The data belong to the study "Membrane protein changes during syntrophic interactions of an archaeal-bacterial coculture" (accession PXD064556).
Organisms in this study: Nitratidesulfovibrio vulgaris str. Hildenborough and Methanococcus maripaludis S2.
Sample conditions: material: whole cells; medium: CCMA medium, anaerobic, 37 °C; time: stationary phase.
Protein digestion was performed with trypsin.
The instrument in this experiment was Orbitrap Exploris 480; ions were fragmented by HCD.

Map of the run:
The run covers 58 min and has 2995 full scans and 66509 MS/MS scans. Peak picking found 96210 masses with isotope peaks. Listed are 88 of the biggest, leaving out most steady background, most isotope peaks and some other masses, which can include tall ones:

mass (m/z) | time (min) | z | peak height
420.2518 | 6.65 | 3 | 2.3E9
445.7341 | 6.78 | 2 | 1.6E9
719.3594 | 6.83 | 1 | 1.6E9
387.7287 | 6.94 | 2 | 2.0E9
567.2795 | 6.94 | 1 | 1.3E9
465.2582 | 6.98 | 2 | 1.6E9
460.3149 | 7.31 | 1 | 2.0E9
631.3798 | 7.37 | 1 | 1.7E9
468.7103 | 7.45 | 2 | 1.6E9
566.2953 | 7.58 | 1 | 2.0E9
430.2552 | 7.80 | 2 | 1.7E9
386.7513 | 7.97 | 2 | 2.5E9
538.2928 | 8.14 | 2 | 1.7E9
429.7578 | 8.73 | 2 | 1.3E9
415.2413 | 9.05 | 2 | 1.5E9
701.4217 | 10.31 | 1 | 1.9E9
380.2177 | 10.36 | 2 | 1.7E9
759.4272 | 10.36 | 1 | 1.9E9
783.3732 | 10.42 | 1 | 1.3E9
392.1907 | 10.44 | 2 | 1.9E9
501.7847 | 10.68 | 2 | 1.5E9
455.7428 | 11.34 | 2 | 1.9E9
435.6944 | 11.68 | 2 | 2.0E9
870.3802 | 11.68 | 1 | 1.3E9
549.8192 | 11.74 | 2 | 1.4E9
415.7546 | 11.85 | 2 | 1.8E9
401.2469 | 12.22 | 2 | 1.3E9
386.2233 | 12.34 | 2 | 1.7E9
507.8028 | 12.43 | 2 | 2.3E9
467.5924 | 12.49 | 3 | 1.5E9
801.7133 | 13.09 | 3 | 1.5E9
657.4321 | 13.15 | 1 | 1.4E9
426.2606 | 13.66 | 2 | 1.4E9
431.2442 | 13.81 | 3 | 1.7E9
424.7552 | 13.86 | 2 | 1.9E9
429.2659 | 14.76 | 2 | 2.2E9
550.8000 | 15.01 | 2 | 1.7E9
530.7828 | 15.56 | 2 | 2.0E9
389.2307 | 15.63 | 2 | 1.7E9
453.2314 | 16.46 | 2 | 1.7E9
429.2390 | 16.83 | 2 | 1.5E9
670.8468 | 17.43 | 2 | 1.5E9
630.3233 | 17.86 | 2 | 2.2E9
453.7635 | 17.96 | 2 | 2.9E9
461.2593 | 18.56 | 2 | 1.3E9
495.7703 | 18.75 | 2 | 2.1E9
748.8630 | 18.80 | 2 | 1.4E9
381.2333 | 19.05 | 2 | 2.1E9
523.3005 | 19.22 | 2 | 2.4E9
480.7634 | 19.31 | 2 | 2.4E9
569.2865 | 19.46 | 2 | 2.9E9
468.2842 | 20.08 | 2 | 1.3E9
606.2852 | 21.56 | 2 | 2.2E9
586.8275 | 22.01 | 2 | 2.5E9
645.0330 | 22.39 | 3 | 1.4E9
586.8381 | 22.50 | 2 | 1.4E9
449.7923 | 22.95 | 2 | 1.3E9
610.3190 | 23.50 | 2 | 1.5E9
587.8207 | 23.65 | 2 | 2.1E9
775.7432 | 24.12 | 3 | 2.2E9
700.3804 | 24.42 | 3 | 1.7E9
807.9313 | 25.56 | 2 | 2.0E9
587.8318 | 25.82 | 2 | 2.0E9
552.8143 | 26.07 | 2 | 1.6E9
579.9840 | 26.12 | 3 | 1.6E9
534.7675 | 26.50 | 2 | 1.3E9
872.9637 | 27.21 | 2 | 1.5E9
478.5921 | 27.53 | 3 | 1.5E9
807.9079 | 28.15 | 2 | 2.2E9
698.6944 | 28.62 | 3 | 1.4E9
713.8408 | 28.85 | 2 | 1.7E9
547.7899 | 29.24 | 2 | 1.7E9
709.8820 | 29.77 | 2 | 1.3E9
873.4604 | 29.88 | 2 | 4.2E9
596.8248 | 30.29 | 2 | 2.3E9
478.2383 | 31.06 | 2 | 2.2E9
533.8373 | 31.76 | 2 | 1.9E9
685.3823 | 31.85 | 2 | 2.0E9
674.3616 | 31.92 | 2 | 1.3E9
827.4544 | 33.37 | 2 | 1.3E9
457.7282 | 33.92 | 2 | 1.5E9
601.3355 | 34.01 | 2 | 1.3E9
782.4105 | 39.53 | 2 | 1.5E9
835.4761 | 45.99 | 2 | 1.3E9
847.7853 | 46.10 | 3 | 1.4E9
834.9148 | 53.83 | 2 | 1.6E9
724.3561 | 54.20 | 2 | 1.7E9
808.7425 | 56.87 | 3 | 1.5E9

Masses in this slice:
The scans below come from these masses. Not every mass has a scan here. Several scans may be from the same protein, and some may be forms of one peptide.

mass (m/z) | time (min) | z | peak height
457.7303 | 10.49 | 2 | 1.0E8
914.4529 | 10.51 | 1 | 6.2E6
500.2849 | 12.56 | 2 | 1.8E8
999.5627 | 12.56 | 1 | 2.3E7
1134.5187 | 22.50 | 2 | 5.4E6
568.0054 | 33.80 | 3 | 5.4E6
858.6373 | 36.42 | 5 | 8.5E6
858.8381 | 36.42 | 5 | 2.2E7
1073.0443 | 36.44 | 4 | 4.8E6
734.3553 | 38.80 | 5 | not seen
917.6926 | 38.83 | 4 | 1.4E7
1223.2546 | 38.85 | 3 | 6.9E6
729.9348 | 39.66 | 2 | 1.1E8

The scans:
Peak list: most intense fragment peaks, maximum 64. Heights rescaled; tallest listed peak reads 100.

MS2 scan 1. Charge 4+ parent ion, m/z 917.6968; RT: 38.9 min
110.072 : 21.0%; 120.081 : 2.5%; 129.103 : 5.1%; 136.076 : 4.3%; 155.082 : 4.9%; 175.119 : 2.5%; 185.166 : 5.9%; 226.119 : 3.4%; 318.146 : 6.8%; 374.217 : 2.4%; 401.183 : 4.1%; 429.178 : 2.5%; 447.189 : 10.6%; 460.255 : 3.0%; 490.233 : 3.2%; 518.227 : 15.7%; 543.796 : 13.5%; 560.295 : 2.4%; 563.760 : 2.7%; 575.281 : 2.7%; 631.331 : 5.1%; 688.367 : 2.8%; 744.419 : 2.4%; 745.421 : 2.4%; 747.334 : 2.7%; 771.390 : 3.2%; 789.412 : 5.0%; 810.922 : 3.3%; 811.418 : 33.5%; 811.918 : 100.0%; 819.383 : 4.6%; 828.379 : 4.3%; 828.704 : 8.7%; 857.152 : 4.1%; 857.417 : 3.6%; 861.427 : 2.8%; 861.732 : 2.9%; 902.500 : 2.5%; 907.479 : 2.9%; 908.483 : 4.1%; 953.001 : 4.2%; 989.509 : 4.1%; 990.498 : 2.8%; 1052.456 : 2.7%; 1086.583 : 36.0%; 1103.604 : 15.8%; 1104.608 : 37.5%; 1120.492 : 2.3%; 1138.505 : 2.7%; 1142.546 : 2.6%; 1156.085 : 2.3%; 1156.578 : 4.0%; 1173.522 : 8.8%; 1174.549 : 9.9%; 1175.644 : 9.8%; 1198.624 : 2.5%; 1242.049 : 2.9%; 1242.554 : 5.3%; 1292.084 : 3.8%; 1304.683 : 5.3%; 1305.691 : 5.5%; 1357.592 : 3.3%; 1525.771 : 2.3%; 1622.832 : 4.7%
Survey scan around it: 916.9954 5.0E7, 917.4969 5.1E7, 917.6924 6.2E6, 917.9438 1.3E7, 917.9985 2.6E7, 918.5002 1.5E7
Peptide call: DKPWGYGGYFADPDGHPWEVAHVPSLTLDVEGR (highly likely)
Protein: Glyoxalase family protein (DVU_0278, Q72FD6, Nitratidesulfovibrio vulgaris)
Assignments: y1 +R (175.119) | y4 +VEG (460.255) | y5 +D (575.281) | y6 +L (688.367) | y7 +T (789.412) | y8 +L (902.500) | y10 +PS (1086.583) | y10^2+ (543.796) | y17^2+ (953.001) | y21^2+ (1156.085) | b11 (1242.554) | b12 +D (1357.592) | b21^2+ (1173.522) | b22^2+ +H (1242.049) | b22^3+ (828.379) | y12-NH3 (1305.691) | b2-H2O (226.119) | immonium H (110.072) | immonium F (120.081) | immonium Y (136.076) | y21^2+ isotope (1156.578)

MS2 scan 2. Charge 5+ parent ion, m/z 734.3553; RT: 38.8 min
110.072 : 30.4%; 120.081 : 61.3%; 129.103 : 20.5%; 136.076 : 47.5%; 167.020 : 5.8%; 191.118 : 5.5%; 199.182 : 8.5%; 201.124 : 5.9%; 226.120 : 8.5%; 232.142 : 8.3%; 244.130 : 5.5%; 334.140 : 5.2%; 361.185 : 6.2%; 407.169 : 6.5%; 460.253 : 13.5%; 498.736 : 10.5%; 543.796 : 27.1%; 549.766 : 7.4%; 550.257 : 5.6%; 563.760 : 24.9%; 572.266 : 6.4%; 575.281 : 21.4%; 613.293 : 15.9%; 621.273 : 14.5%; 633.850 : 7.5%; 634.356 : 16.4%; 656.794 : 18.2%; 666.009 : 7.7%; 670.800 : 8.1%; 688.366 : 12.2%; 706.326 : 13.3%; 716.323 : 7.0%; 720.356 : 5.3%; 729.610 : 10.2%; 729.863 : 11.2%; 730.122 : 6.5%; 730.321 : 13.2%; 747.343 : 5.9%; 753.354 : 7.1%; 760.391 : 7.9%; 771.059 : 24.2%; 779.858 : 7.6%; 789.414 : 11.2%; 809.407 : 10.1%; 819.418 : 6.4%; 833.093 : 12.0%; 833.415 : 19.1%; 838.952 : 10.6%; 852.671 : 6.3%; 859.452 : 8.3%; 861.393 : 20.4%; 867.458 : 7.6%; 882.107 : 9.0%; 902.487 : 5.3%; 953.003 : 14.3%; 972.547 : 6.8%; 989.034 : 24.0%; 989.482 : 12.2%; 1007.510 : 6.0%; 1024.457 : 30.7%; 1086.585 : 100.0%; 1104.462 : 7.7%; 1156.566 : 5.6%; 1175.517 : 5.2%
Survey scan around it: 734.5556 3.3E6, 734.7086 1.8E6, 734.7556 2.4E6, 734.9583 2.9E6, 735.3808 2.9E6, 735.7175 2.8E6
Same neutral mass as scan 1, at another charge and at about the same time. Recurring here: scan 1's y4, y5, y6, y7, y10, y10^2+ and y17^2+.
Peptide call: DKPWGYGGYFADPDGHPWEVAHVPSLTLDVEGR (highly likely)
Protein: Glyoxalase family protein (DVU_0278, Q72FD6, Nitratidesulfovibrio vulgaris)
Assignments: y2 +GR (232.142) | y3 +E (361.185) | y4 +V (460.253) | y5 +D (575.281) | y6 +L (688.366) | y7 +T (789.414) | y10 +PSL (1086.585) | y10^2+ (543.796) | y17^2+ (953.003) | y21^3+ (771.059) | y22^3+ +D (809.407) | y24^3+ +FA (882.107) | b2 +DK (244.130) | b8 (861.393) | b9 +Y (1024.457) | b2-H2O (226.120) | b6-NH3 (730.321) | SL internal (201.124) | FAD internal (334.140) | PDGH internal (407.169) | immonium H (110.072) | immonium F (120.081) | immonium Y (136.076)

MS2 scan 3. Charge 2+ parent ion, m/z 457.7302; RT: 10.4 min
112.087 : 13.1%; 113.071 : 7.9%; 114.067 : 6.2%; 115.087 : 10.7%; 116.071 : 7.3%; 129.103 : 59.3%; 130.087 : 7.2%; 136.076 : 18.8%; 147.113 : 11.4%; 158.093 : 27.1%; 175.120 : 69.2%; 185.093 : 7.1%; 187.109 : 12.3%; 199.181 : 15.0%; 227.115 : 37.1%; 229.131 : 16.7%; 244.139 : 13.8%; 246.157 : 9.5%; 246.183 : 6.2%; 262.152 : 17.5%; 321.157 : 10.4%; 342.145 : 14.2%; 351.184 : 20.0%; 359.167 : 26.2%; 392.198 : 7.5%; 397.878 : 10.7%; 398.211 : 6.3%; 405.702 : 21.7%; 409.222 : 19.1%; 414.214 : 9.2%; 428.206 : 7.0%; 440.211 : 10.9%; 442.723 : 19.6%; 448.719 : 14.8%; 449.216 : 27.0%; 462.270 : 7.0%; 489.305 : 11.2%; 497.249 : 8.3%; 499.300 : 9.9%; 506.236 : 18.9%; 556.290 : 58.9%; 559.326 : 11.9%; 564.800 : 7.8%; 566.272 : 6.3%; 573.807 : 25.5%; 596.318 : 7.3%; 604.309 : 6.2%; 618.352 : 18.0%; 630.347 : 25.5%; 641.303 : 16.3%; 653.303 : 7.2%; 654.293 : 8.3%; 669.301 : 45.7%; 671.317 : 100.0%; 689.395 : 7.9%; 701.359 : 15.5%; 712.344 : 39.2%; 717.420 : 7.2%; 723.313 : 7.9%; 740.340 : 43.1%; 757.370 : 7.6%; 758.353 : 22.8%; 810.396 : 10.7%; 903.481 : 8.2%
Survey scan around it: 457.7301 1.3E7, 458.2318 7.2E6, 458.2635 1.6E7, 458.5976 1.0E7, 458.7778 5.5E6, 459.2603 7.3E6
Peptide call: SRDFYAR (almost certain)
Protein: Glyoxalase family protein (DVU_0278, Q72FD6, Nitratidesulfovibrio vulgaris)
Assignments: y1 +R (175.120) | y2 +A (246.157) | y3 +Y (409.222) | y4 +F (556.290) | y5 +D (671.317) | y6^2+ +R (414.214) | b2 +SR (244.139) | b3 +D (359.167) | b4 +F (506.236) | b5 +Y (669.301) | b6 +A (740.340) | y1-NH3 (158.093) | y2-NH3 (229.131) | y3-NH3 (392.198) | y5-H2O (653.303) | y5-NH3 (654.293) | y6-NH3 (810.396) | y6-NH3^2+ (405.702) | b2-NH3 (227.115) | b3-NH3 (342.145) | b6-NH3 (723.313) | a5 (641.303) | a6 (712.344) | precursor-H2O^2+ (448.719) | precursor-NH3^2+ (449.216) | immonium R-NH3 (112.087) | immonium Y (136.076)
Likely also present: ILKDGEVEDKVK/3 at m/z 458.26, with y1 (147.113) | y2 (246.183) | y4 (489.305) | y5 (618.352) | y6 (717.420) | y8 (903.481)

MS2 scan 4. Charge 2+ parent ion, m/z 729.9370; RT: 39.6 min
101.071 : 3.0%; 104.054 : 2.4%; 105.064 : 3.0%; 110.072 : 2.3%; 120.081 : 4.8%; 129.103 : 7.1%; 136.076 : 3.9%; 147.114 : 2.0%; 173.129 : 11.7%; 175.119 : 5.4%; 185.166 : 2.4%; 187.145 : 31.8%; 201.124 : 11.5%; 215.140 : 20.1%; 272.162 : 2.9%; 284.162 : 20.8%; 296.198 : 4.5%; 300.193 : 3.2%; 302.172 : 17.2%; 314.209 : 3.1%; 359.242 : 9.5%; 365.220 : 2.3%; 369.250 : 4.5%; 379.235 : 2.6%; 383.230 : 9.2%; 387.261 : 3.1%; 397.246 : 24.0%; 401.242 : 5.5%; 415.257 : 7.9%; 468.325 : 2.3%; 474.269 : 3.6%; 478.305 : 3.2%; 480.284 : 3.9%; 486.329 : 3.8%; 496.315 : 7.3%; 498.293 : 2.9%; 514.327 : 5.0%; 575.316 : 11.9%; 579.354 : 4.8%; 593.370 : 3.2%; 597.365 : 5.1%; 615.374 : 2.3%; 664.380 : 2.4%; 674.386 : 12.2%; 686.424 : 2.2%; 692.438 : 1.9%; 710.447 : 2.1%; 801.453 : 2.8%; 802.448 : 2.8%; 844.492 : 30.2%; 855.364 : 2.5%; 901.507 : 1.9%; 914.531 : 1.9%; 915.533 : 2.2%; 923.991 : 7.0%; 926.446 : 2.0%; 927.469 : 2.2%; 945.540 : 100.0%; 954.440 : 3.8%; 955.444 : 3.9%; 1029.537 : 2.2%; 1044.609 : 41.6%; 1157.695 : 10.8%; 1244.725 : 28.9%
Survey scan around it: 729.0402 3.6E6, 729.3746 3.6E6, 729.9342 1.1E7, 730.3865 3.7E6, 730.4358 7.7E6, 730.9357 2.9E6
Peptide call: TLSLVTLGVTDLAR (almost certain)
Protein: Glyoxalase family protein (DVU_0278, Q72FD6, Nitratidesulfovibrio vulgaris)
Assignments: y1 +R (175.119) | y3 +LA (359.242) | y4 +D (474.269) | y5 +T (575.316) | y6 +V (674.386) | y8 +LG (844.492) | y9 +T (945.540) | y10 +V (1044.609) | y11 +L (1157.695) | y11^2+ (579.354) | y12 +S (1244.725) | b2 +TL (215.140) | b3 +S (302.172) | b4 +L (415.257) | b5 +V (514.327) | b6 +T (615.374) | b3-H2O (284.162) | b4-H2O (397.246) | b5-H2O (496.315) | b6-H2O (597.365) | b7-H2O (710.447) | a2 (187.145) | a4 (387.261) | a5 (486.329) | LS-CO internal (173.129) | LS internal (201.124) | TLG internal (272.162) | LSL-H2O internal (296.198) | SLV internal (300.193) | LSL internal (314.209) | SLVT internal (401.242)
Likely also present: YYRDEQVIGM[Oxidation]IDGILNAAK/3 at m/z 729.04, with y1 (147.114) | y7 (686.424) | y8 (801.453) | b6 (855.364) | y9 (914.531) | b7 (954.440)

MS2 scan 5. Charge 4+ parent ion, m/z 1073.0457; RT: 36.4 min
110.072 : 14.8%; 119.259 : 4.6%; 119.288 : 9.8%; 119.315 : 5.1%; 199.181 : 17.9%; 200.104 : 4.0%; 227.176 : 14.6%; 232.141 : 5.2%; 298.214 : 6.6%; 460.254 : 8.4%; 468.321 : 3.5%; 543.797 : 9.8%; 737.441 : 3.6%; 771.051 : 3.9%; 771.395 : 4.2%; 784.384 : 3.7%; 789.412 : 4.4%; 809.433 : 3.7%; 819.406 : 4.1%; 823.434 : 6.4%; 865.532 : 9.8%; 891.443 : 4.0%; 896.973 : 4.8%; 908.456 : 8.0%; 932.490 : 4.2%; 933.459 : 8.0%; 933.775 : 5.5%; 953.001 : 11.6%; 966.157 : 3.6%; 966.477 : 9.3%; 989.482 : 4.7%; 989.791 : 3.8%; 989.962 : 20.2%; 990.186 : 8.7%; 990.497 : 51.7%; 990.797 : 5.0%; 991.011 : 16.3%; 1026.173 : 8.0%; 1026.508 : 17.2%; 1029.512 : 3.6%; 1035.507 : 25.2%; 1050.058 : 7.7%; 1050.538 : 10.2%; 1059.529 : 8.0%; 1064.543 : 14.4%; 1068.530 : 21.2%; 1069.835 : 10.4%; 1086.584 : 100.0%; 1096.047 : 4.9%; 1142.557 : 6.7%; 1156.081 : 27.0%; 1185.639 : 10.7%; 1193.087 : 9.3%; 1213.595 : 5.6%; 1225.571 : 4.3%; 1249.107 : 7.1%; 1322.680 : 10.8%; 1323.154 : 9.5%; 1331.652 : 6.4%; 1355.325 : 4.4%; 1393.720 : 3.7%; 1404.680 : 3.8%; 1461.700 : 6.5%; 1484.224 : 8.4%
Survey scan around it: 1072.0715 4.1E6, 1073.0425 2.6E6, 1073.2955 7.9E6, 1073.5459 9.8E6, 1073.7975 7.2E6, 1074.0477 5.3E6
Relative to scan 1, this peptide measures about 621.40 Da heavier. Shared peaks include scan 1's y4, y7, y10, y10^2+, y17^2+ and y21^2+. Moved by the same mass, divided by the ion's charge: that scan's b21^2+ to 1484.224 (b27^2+ here), b22^3+ to 1035.507 (b28^3+ here).
Peptide call: LIAPARDKPWGYGGYFADPDGHPWEVAHVPSLTLDVEGR (highly likely)
Protein: Glyoxalase family protein (DVU_0278, Q72FD6, Nitratidesulfovibrio vulgaris)
Assignments: y2 +GR (232.141) | y4 +VE (460.254) | y7 +TLD (789.412) | y10 +PSL (1086.584) | y10^2+ (543.797) | y11 +V (1185.639) | y17^2+ (953.001) | y19^2+ +GH (1050.058) | y21^2+ +PD (1156.081) | y21^3+ (771.051) | y22^2+ +D (1213.595) | y23^2+ +A (1249.107) | b2 +LI (227.176) | b3 +A (298.214) | b7 (737.441) | b8 +K (865.532) | b15^2+ (823.434) | b16^2+ +F (896.973) | b17^2+ +A (932.490) | b20^2+ +DPD (1096.047) | b22^2+ +GH (1193.087) | b27^2+ (1484.224) | b28^3+ +H (1035.507) | b29^3+ +V (1068.530) | y7-H2O (771.395) | b19-H2O^2+ (1029.512) | a2 (199.181) | immonium H (110.072)

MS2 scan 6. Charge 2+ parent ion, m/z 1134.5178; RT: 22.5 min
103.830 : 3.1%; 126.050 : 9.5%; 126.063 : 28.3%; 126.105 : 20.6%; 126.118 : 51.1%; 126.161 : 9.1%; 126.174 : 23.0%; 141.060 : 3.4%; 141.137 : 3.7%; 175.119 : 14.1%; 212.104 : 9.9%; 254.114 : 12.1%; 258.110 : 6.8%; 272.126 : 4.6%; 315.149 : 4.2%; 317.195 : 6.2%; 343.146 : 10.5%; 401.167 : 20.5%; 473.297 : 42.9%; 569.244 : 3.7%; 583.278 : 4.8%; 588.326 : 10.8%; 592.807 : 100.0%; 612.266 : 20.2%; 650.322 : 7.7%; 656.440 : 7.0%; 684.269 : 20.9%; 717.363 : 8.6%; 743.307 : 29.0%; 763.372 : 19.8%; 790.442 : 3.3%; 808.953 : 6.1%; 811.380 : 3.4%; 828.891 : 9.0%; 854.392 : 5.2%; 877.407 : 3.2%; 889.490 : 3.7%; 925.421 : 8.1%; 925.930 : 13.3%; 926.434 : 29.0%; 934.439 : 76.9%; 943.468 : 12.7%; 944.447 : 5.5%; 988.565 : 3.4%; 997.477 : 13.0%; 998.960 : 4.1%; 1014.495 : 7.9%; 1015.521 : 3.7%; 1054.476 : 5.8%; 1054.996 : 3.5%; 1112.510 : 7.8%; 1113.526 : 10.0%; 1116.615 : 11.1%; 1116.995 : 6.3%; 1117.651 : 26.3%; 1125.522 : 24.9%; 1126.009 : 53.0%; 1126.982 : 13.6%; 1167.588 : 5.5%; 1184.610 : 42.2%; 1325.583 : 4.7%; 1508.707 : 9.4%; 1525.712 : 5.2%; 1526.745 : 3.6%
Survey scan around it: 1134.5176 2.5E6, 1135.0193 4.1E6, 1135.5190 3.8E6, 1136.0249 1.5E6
Peptide call: [Acetyl]-TQEPNMPEDAVAPEEDRAAR (almost certain)
Protein: ATP-dependent RNA helicase, DEAD/DEAH box family (DVU_3088, Q726L8, Nitratidesulfovibrio vulgaris)
Assignments: y1 +R (175.119) | y3 +AA (317.195) | y4 +R (473.297) | y5 +D (588.326) | y6 +E (717.363) | y8 +PE (943.468) | y9 +A (1014.495) | y11 +AV (1184.610) | y11^2+ (592.807) | y12^2+ +D (650.322) | y14^2+ +PE (763.372) | y15^2+ +M (828.891) | y17^2+ +PN (934.439) | y18^2+ +E (998.960) | b2 +[Acetyl]-TQ (272.126) | b3 +E (401.167) | b5 +PN (612.266) | b6 +M (743.307) | b12 (1325.583) | y8-NH3 (926.434) | y9-NH3 (997.477) | y11-NH3 (1167.588) | y14-NH3 (1508.707) | y16-NH3^2+ (877.407) | y17-NH3^2+ (925.930) | y19-NH3^2+ (1054.476) | b2-H2O (254.114) | precursor-H2O^2+ (1125.522) | precursor-NH3^2+ (1126.009) | PN internal (212.104) | QE internal (258.110) | PNM internal (343.146) | PNMPE internal (569.244) | PEDAVA internal (583.278) | PNMPED internal (684.269)

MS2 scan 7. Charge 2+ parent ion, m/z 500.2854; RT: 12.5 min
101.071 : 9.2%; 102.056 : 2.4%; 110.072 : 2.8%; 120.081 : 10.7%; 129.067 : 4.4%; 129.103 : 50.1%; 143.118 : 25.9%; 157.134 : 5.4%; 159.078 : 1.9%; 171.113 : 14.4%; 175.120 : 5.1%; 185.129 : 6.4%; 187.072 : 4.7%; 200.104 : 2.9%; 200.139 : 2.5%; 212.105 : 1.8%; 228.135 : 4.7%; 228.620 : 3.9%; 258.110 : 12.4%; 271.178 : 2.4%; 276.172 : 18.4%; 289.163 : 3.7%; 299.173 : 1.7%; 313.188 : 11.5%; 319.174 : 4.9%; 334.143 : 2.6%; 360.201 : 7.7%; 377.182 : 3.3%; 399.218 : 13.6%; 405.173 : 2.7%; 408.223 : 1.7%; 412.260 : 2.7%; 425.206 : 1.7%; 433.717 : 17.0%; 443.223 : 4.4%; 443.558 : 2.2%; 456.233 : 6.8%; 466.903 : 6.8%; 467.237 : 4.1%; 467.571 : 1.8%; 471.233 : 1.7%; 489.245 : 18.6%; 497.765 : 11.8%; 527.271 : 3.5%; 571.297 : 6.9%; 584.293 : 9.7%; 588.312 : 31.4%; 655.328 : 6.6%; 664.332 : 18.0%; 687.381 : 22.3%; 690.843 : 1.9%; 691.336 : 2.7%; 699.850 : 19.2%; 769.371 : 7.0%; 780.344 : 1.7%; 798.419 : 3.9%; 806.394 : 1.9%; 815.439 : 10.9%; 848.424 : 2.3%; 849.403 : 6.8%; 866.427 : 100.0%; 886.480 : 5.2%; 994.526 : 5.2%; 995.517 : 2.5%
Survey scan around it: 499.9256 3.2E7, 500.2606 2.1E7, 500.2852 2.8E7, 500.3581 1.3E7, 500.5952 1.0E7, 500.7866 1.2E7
Peptide call: LAQVVEAGGR (almost certain)
Protein: Glyoxalase family protein (DVU_0278, Q72FD6, Nitratidesulfovibrio vulgaris)
Assignments: y1 +R (175.120) | y3 +GG (289.163) | y4 +A (360.201) | y5 +E (489.245) | y6 +V (588.312) | y7 +V (687.381) | y8 +Q (815.439) | y8^2+ (408.223) | y9 +A (886.480) | b2 +LA (185.129) | b3 +Q (313.188) | b4 +V (412.260) | y5-H2O (471.233) | y8-NH3 (798.419) | y8-H2O^2+ (399.218) | a2 (157.134) | EAG internal (258.110) | AQV internal (299.173) | immonium Q (101.071) | immonium E (102.056)

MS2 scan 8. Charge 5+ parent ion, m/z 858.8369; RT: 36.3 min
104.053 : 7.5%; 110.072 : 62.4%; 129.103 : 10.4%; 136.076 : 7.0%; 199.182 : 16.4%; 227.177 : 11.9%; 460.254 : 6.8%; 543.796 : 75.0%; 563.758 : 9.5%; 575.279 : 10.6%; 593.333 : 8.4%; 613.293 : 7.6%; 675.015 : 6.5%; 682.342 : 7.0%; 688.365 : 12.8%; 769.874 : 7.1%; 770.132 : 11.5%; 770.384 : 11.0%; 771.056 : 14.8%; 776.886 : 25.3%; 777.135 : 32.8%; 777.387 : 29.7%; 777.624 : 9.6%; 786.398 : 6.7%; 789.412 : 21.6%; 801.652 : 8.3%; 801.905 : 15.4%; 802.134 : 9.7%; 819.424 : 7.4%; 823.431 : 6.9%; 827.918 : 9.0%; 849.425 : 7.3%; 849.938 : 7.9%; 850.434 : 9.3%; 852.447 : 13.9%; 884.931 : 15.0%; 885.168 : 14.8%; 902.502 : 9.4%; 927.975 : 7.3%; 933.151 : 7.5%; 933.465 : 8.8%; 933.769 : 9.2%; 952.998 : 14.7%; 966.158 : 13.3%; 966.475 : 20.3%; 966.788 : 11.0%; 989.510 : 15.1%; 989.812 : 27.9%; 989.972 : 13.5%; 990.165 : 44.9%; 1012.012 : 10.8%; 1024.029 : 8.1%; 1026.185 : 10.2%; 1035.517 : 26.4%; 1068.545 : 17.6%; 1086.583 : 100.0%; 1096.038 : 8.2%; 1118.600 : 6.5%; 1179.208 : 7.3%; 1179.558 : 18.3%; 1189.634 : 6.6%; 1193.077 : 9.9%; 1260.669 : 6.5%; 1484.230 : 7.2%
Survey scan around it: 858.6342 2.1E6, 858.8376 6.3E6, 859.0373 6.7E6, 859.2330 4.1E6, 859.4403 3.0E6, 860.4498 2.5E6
Peptide call: LIAPARDKPWGYGGYFADPDGHPWEVAHVPSLTLDVEGR at M+1 (highly likely)
Protein: Glyoxalase family protein (DVU_0278, Q72FD6, Nitratidesulfovibrio vulgaris)
Assignments: y4 (460.254) | y5 +D (575.279) | y6 +L (688.365) | y7 +T (789.412) | y8 +L (902.502) | y10 +PS (1086.583) | y10^2+ (543.796) | y11^2+ +V (593.333) | y17^2+ (952.998) | y21^3+ (771.056) | b2 +LI (227.177) | b15^2+ (823.431) | b20^2+ (1096.038) | b22^2+ +GH (1193.077) | b27^2+ (1484.230) | b27^3+ (989.812) | a2 (199.182) | immonium H (110.072) | immonium Y (136.076)

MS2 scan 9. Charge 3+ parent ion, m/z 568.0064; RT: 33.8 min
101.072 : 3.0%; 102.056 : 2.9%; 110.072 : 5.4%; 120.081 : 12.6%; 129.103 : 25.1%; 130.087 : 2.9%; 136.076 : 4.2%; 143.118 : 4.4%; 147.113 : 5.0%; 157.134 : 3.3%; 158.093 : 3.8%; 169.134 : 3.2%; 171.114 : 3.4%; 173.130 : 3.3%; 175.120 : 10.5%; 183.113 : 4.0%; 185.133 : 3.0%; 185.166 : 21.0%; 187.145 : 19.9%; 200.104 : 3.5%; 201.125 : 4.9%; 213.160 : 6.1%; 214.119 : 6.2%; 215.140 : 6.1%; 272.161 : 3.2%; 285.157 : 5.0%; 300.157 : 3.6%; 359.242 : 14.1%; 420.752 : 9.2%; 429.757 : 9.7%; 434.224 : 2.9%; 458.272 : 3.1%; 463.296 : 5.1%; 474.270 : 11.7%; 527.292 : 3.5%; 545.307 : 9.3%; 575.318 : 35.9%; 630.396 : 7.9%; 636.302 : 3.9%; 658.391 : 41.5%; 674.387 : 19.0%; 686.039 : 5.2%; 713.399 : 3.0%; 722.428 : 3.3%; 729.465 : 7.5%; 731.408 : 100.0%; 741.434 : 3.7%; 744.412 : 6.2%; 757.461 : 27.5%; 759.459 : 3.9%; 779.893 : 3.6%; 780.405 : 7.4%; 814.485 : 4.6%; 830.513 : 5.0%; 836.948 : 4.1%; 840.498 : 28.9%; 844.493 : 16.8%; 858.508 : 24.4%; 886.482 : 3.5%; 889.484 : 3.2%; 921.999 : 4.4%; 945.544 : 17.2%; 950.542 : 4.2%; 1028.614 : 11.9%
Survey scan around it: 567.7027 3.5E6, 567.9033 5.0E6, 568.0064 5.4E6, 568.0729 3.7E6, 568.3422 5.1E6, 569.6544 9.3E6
Relative to scan 4, the neutral mass is about 243.14 Da heavier. Shared peaks include that scan's y1, y3, y4, y5, y6, y8 and y9. Moved by the same mass: that scan's b2 to 458.272 (b4 here), b3 to 545.307 (b5 here), b4 to 658.391 (b6 here), b5 to 757.461 (b7 here), b6 to 858.508 (b8 here).
Peptide call: SRTLSLVTLGVTDLAR (almost certain)
Protein: Glyoxalase family protein (DVU_0278, Q72FD6, Nitratidesulfovibrio vulgaris)
Assignments: y1 +R (175.120) | y3 +LA (359.242) | y4 +D (474.270) | y5 +T (575.318) | y6 +V (674.387) | y7 +G (731.408) | y8 +L (844.493) | y9 +T (945.544) | b4 (458.272) | b5 +S (545.307) | b6 +L (658.391) | b7 +V (757.461) | b8 +T (858.508) | b8^2+ (429.757) | b10 +LG (1028.614) | y1-NH3 (158.093) | y7-H2O (713.399) | b5-H2O (527.292) | b8-H2O (840.498) | b8-H2O^2+ (420.752) | a6 (630.396) | a7 (729.465) | a8 (830.513) | LG-CO internal (143.118) | LG internal (171.114) | LS-CO internal (173.130) | LS-H2O internal (183.113) | LV-CO internal (185.166) | TL-CO internal (187.145) | LS internal (201.125) | LV internal (213.160) | TL internal (215.140) | TLG internal (272.161) | DLA internal (300.157)

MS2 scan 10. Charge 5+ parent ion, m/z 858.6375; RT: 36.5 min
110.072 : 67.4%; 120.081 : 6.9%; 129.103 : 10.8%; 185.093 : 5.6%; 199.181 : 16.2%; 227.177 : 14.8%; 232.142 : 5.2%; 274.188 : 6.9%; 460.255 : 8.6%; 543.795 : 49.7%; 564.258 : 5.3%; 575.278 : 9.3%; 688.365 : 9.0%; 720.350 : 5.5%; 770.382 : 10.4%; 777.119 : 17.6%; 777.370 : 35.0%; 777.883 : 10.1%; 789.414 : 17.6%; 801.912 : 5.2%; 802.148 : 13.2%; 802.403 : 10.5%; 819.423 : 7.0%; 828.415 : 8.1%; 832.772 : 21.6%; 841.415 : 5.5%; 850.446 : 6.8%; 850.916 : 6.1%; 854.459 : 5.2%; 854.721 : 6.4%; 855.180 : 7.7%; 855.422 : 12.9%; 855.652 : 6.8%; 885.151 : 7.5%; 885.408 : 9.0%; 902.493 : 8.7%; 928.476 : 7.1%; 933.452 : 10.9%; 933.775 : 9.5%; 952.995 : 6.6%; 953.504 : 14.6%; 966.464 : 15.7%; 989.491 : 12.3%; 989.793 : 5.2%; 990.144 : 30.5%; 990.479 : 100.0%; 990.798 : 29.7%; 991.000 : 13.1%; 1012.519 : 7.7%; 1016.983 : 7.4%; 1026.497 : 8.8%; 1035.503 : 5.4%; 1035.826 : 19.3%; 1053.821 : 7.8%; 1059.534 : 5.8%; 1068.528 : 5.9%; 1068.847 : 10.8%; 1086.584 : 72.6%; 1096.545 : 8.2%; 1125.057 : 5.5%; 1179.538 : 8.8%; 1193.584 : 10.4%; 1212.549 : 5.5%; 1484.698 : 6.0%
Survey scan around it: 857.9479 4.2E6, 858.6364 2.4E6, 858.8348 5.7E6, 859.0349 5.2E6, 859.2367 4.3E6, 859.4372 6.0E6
Same neutral mass as scan 5, in a different charge state and at about the same time. Recurring here: scan 5's b28^3+, b29^3+, y2, y4, y7, y10, y10^2+ and y17^2+.
Peptide call: LIAPARDKPWGYGGYFADPDGHPWEVAHVPSLTLDVEGR (highly likely)
Protein: Glyoxalase family protein (DVU_0278, Q72FD6, Nitratidesulfovibrio vulgaris)
Assignments: y2 +GR (232.142) | y4 +VE (460.255) | y5 +D (575.278) | y6 +L (688.365) | y7 +T (789.414) | y8 +L (902.493) | y10 +PS (1086.584) | y10^2+ (543.795) | y17^2+ (952.995) | b2 +LI (227.177) | b28^3+ (1035.503) | b29^3+ +V (1068.528) | y18-H2O^2+ (1012.519) | a2 (199.181) | PWEVAH internal (720.350) | immonium H (110.072) | immonium F (120.081) | y17^2+ isotope (953.504)

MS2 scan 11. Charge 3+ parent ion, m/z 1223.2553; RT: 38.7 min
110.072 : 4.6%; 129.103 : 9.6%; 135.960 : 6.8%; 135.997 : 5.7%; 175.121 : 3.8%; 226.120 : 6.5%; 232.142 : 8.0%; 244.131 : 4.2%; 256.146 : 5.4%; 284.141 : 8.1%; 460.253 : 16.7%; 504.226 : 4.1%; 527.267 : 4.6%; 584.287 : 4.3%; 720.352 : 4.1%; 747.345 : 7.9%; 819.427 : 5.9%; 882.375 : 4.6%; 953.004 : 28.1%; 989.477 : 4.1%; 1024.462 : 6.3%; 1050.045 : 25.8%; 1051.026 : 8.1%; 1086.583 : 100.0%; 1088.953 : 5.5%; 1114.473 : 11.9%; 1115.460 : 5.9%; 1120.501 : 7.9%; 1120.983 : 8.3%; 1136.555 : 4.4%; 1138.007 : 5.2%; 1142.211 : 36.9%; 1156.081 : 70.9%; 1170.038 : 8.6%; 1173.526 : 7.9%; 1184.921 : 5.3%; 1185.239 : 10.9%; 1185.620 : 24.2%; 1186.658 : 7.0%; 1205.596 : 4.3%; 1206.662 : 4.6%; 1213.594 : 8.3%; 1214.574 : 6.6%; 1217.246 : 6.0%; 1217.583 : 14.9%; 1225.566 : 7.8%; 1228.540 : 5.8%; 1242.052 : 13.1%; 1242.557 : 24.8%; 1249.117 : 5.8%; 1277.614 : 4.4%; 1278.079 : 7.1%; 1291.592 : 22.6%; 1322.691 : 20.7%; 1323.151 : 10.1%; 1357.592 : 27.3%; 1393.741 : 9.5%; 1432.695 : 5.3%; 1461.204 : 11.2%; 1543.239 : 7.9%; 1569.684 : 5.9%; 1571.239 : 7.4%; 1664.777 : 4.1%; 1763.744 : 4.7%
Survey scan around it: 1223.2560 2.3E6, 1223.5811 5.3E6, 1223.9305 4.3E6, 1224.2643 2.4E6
Same neutral mass as scan 2, at another charge and at about the same time. The peaks in common include scan 2's b2, b9, y2, y4, y10 and y17^2+.
Peptide call: DKPWGYGGYFADPDGHPWEVAHVPSLTLDVEGR (almost certain)
Protein: Glyoxalase family protein (DVU_0278, Q72FD6, Nitratidesulfovibrio vulgaris)
Assignments: y1 +R (175.121) | y2 +G (232.142) | y4 +VE (460.253) | y10 (1086.583) | y13 +AHV (1393.741) | y17^2+ (953.004) | y19^2+ +GH (1050.045) | y21^2+ +PD (1156.081) | y22^2+ +D (1213.594) | y23^2+ +A (1249.117) | y26^2+ +GYF (1432.695) | y27^2+ +G (1461.204) | y29^2+ +GY (1571.239) | y31^3+ +PW (1142.211) | b2 +DK (244.131) | b4 +PW (527.267) | b5 +G (584.287) | b6 +Y (747.345) | b9 +GGY (1024.462) | b11 +FA (1242.557) | b12 +D (1357.592) | b14 +PD (1569.684) | b16 +GH (1763.744) | b16^2+ (882.375) | b20^2+ (1138.007) | b21^2+ +A (1173.526) | b22^2+ +H (1242.052) | b23^2+ +V (1291.592) | b2-H2O (226.120) | b9-NH3^2+ (504.226) | a11 (1214.574) | precursor-H2O^3+ (1217.246) | precursor-NH3^3+ (1217.583) | PW-CO internal (256.146) | PW internal (284.141) | PWEVAH internal (720.352) | immonium H (110.072)

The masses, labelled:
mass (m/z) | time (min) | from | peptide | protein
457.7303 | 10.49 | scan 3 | SRDFYAR | Glyoxalase family protein (Q72FD6)
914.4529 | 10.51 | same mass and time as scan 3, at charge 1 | SRDFYAR | Glyoxalase family protein (Q72FD6)
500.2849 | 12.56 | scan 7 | LAQVVEAGGR | Glyoxalase family protein (Q72FD6)
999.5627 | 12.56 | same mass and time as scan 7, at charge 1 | LAQVVEAGGR | Glyoxalase family protein (Q72FD6)
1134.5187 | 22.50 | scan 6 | [Acetyl]-TQEPNMPEDAVAPEEDRAAR | ATP-dependent RNA helicase, DEAD/DEAH box family (Q726L8)
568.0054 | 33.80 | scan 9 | SRTLSLVTLGVTDLAR | Glyoxalase family protein (Q72FD6)
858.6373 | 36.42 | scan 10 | LIAPARDKPWGYGGYFADPDGHPWEVAHVPSLTLDVEGR | Glyoxalase family protein (Q72FD6)
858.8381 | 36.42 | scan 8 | LIAPARDKPWGYGGYFADPDGHPWEVAHVPSLTLDVEGR at M+1 | Glyoxalase family protein (Q72FD6)
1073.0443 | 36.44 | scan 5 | LIAPARDKPWGYGGYFADPDGHPWEVAHVPSLTLDVEGR | Glyoxalase family protein (Q72FD6)
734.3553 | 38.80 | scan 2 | DKPWGYGGYFADPDGHPWEVAHVPSLTLDVEGR | Glyoxalase family protein (Q72FD6)
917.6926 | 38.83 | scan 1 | DKPWGYGGYFADPDGHPWEVAHVPSLTLDVEGR | Glyoxalase family protein (Q72FD6)
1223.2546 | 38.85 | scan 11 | DKPWGYGGYFADPDGHPWEVAHVPSLTLDVEGR | Glyoxalase family protein (Q72FD6)
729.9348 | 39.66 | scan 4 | TLSLVTLGVTDLAR | Glyoxalase family protein (Q72FD6)

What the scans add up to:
- Scans 1, 2, 3, 4, 5, 7, 8, 9, 10 and 11: 6 peptides of Glyoxalase family protein (DVU_0278, Q72FD6, Nitratidesulfovibrio vulgaris). These scans cover residues 2-24 and 87-135 of its 140 residues.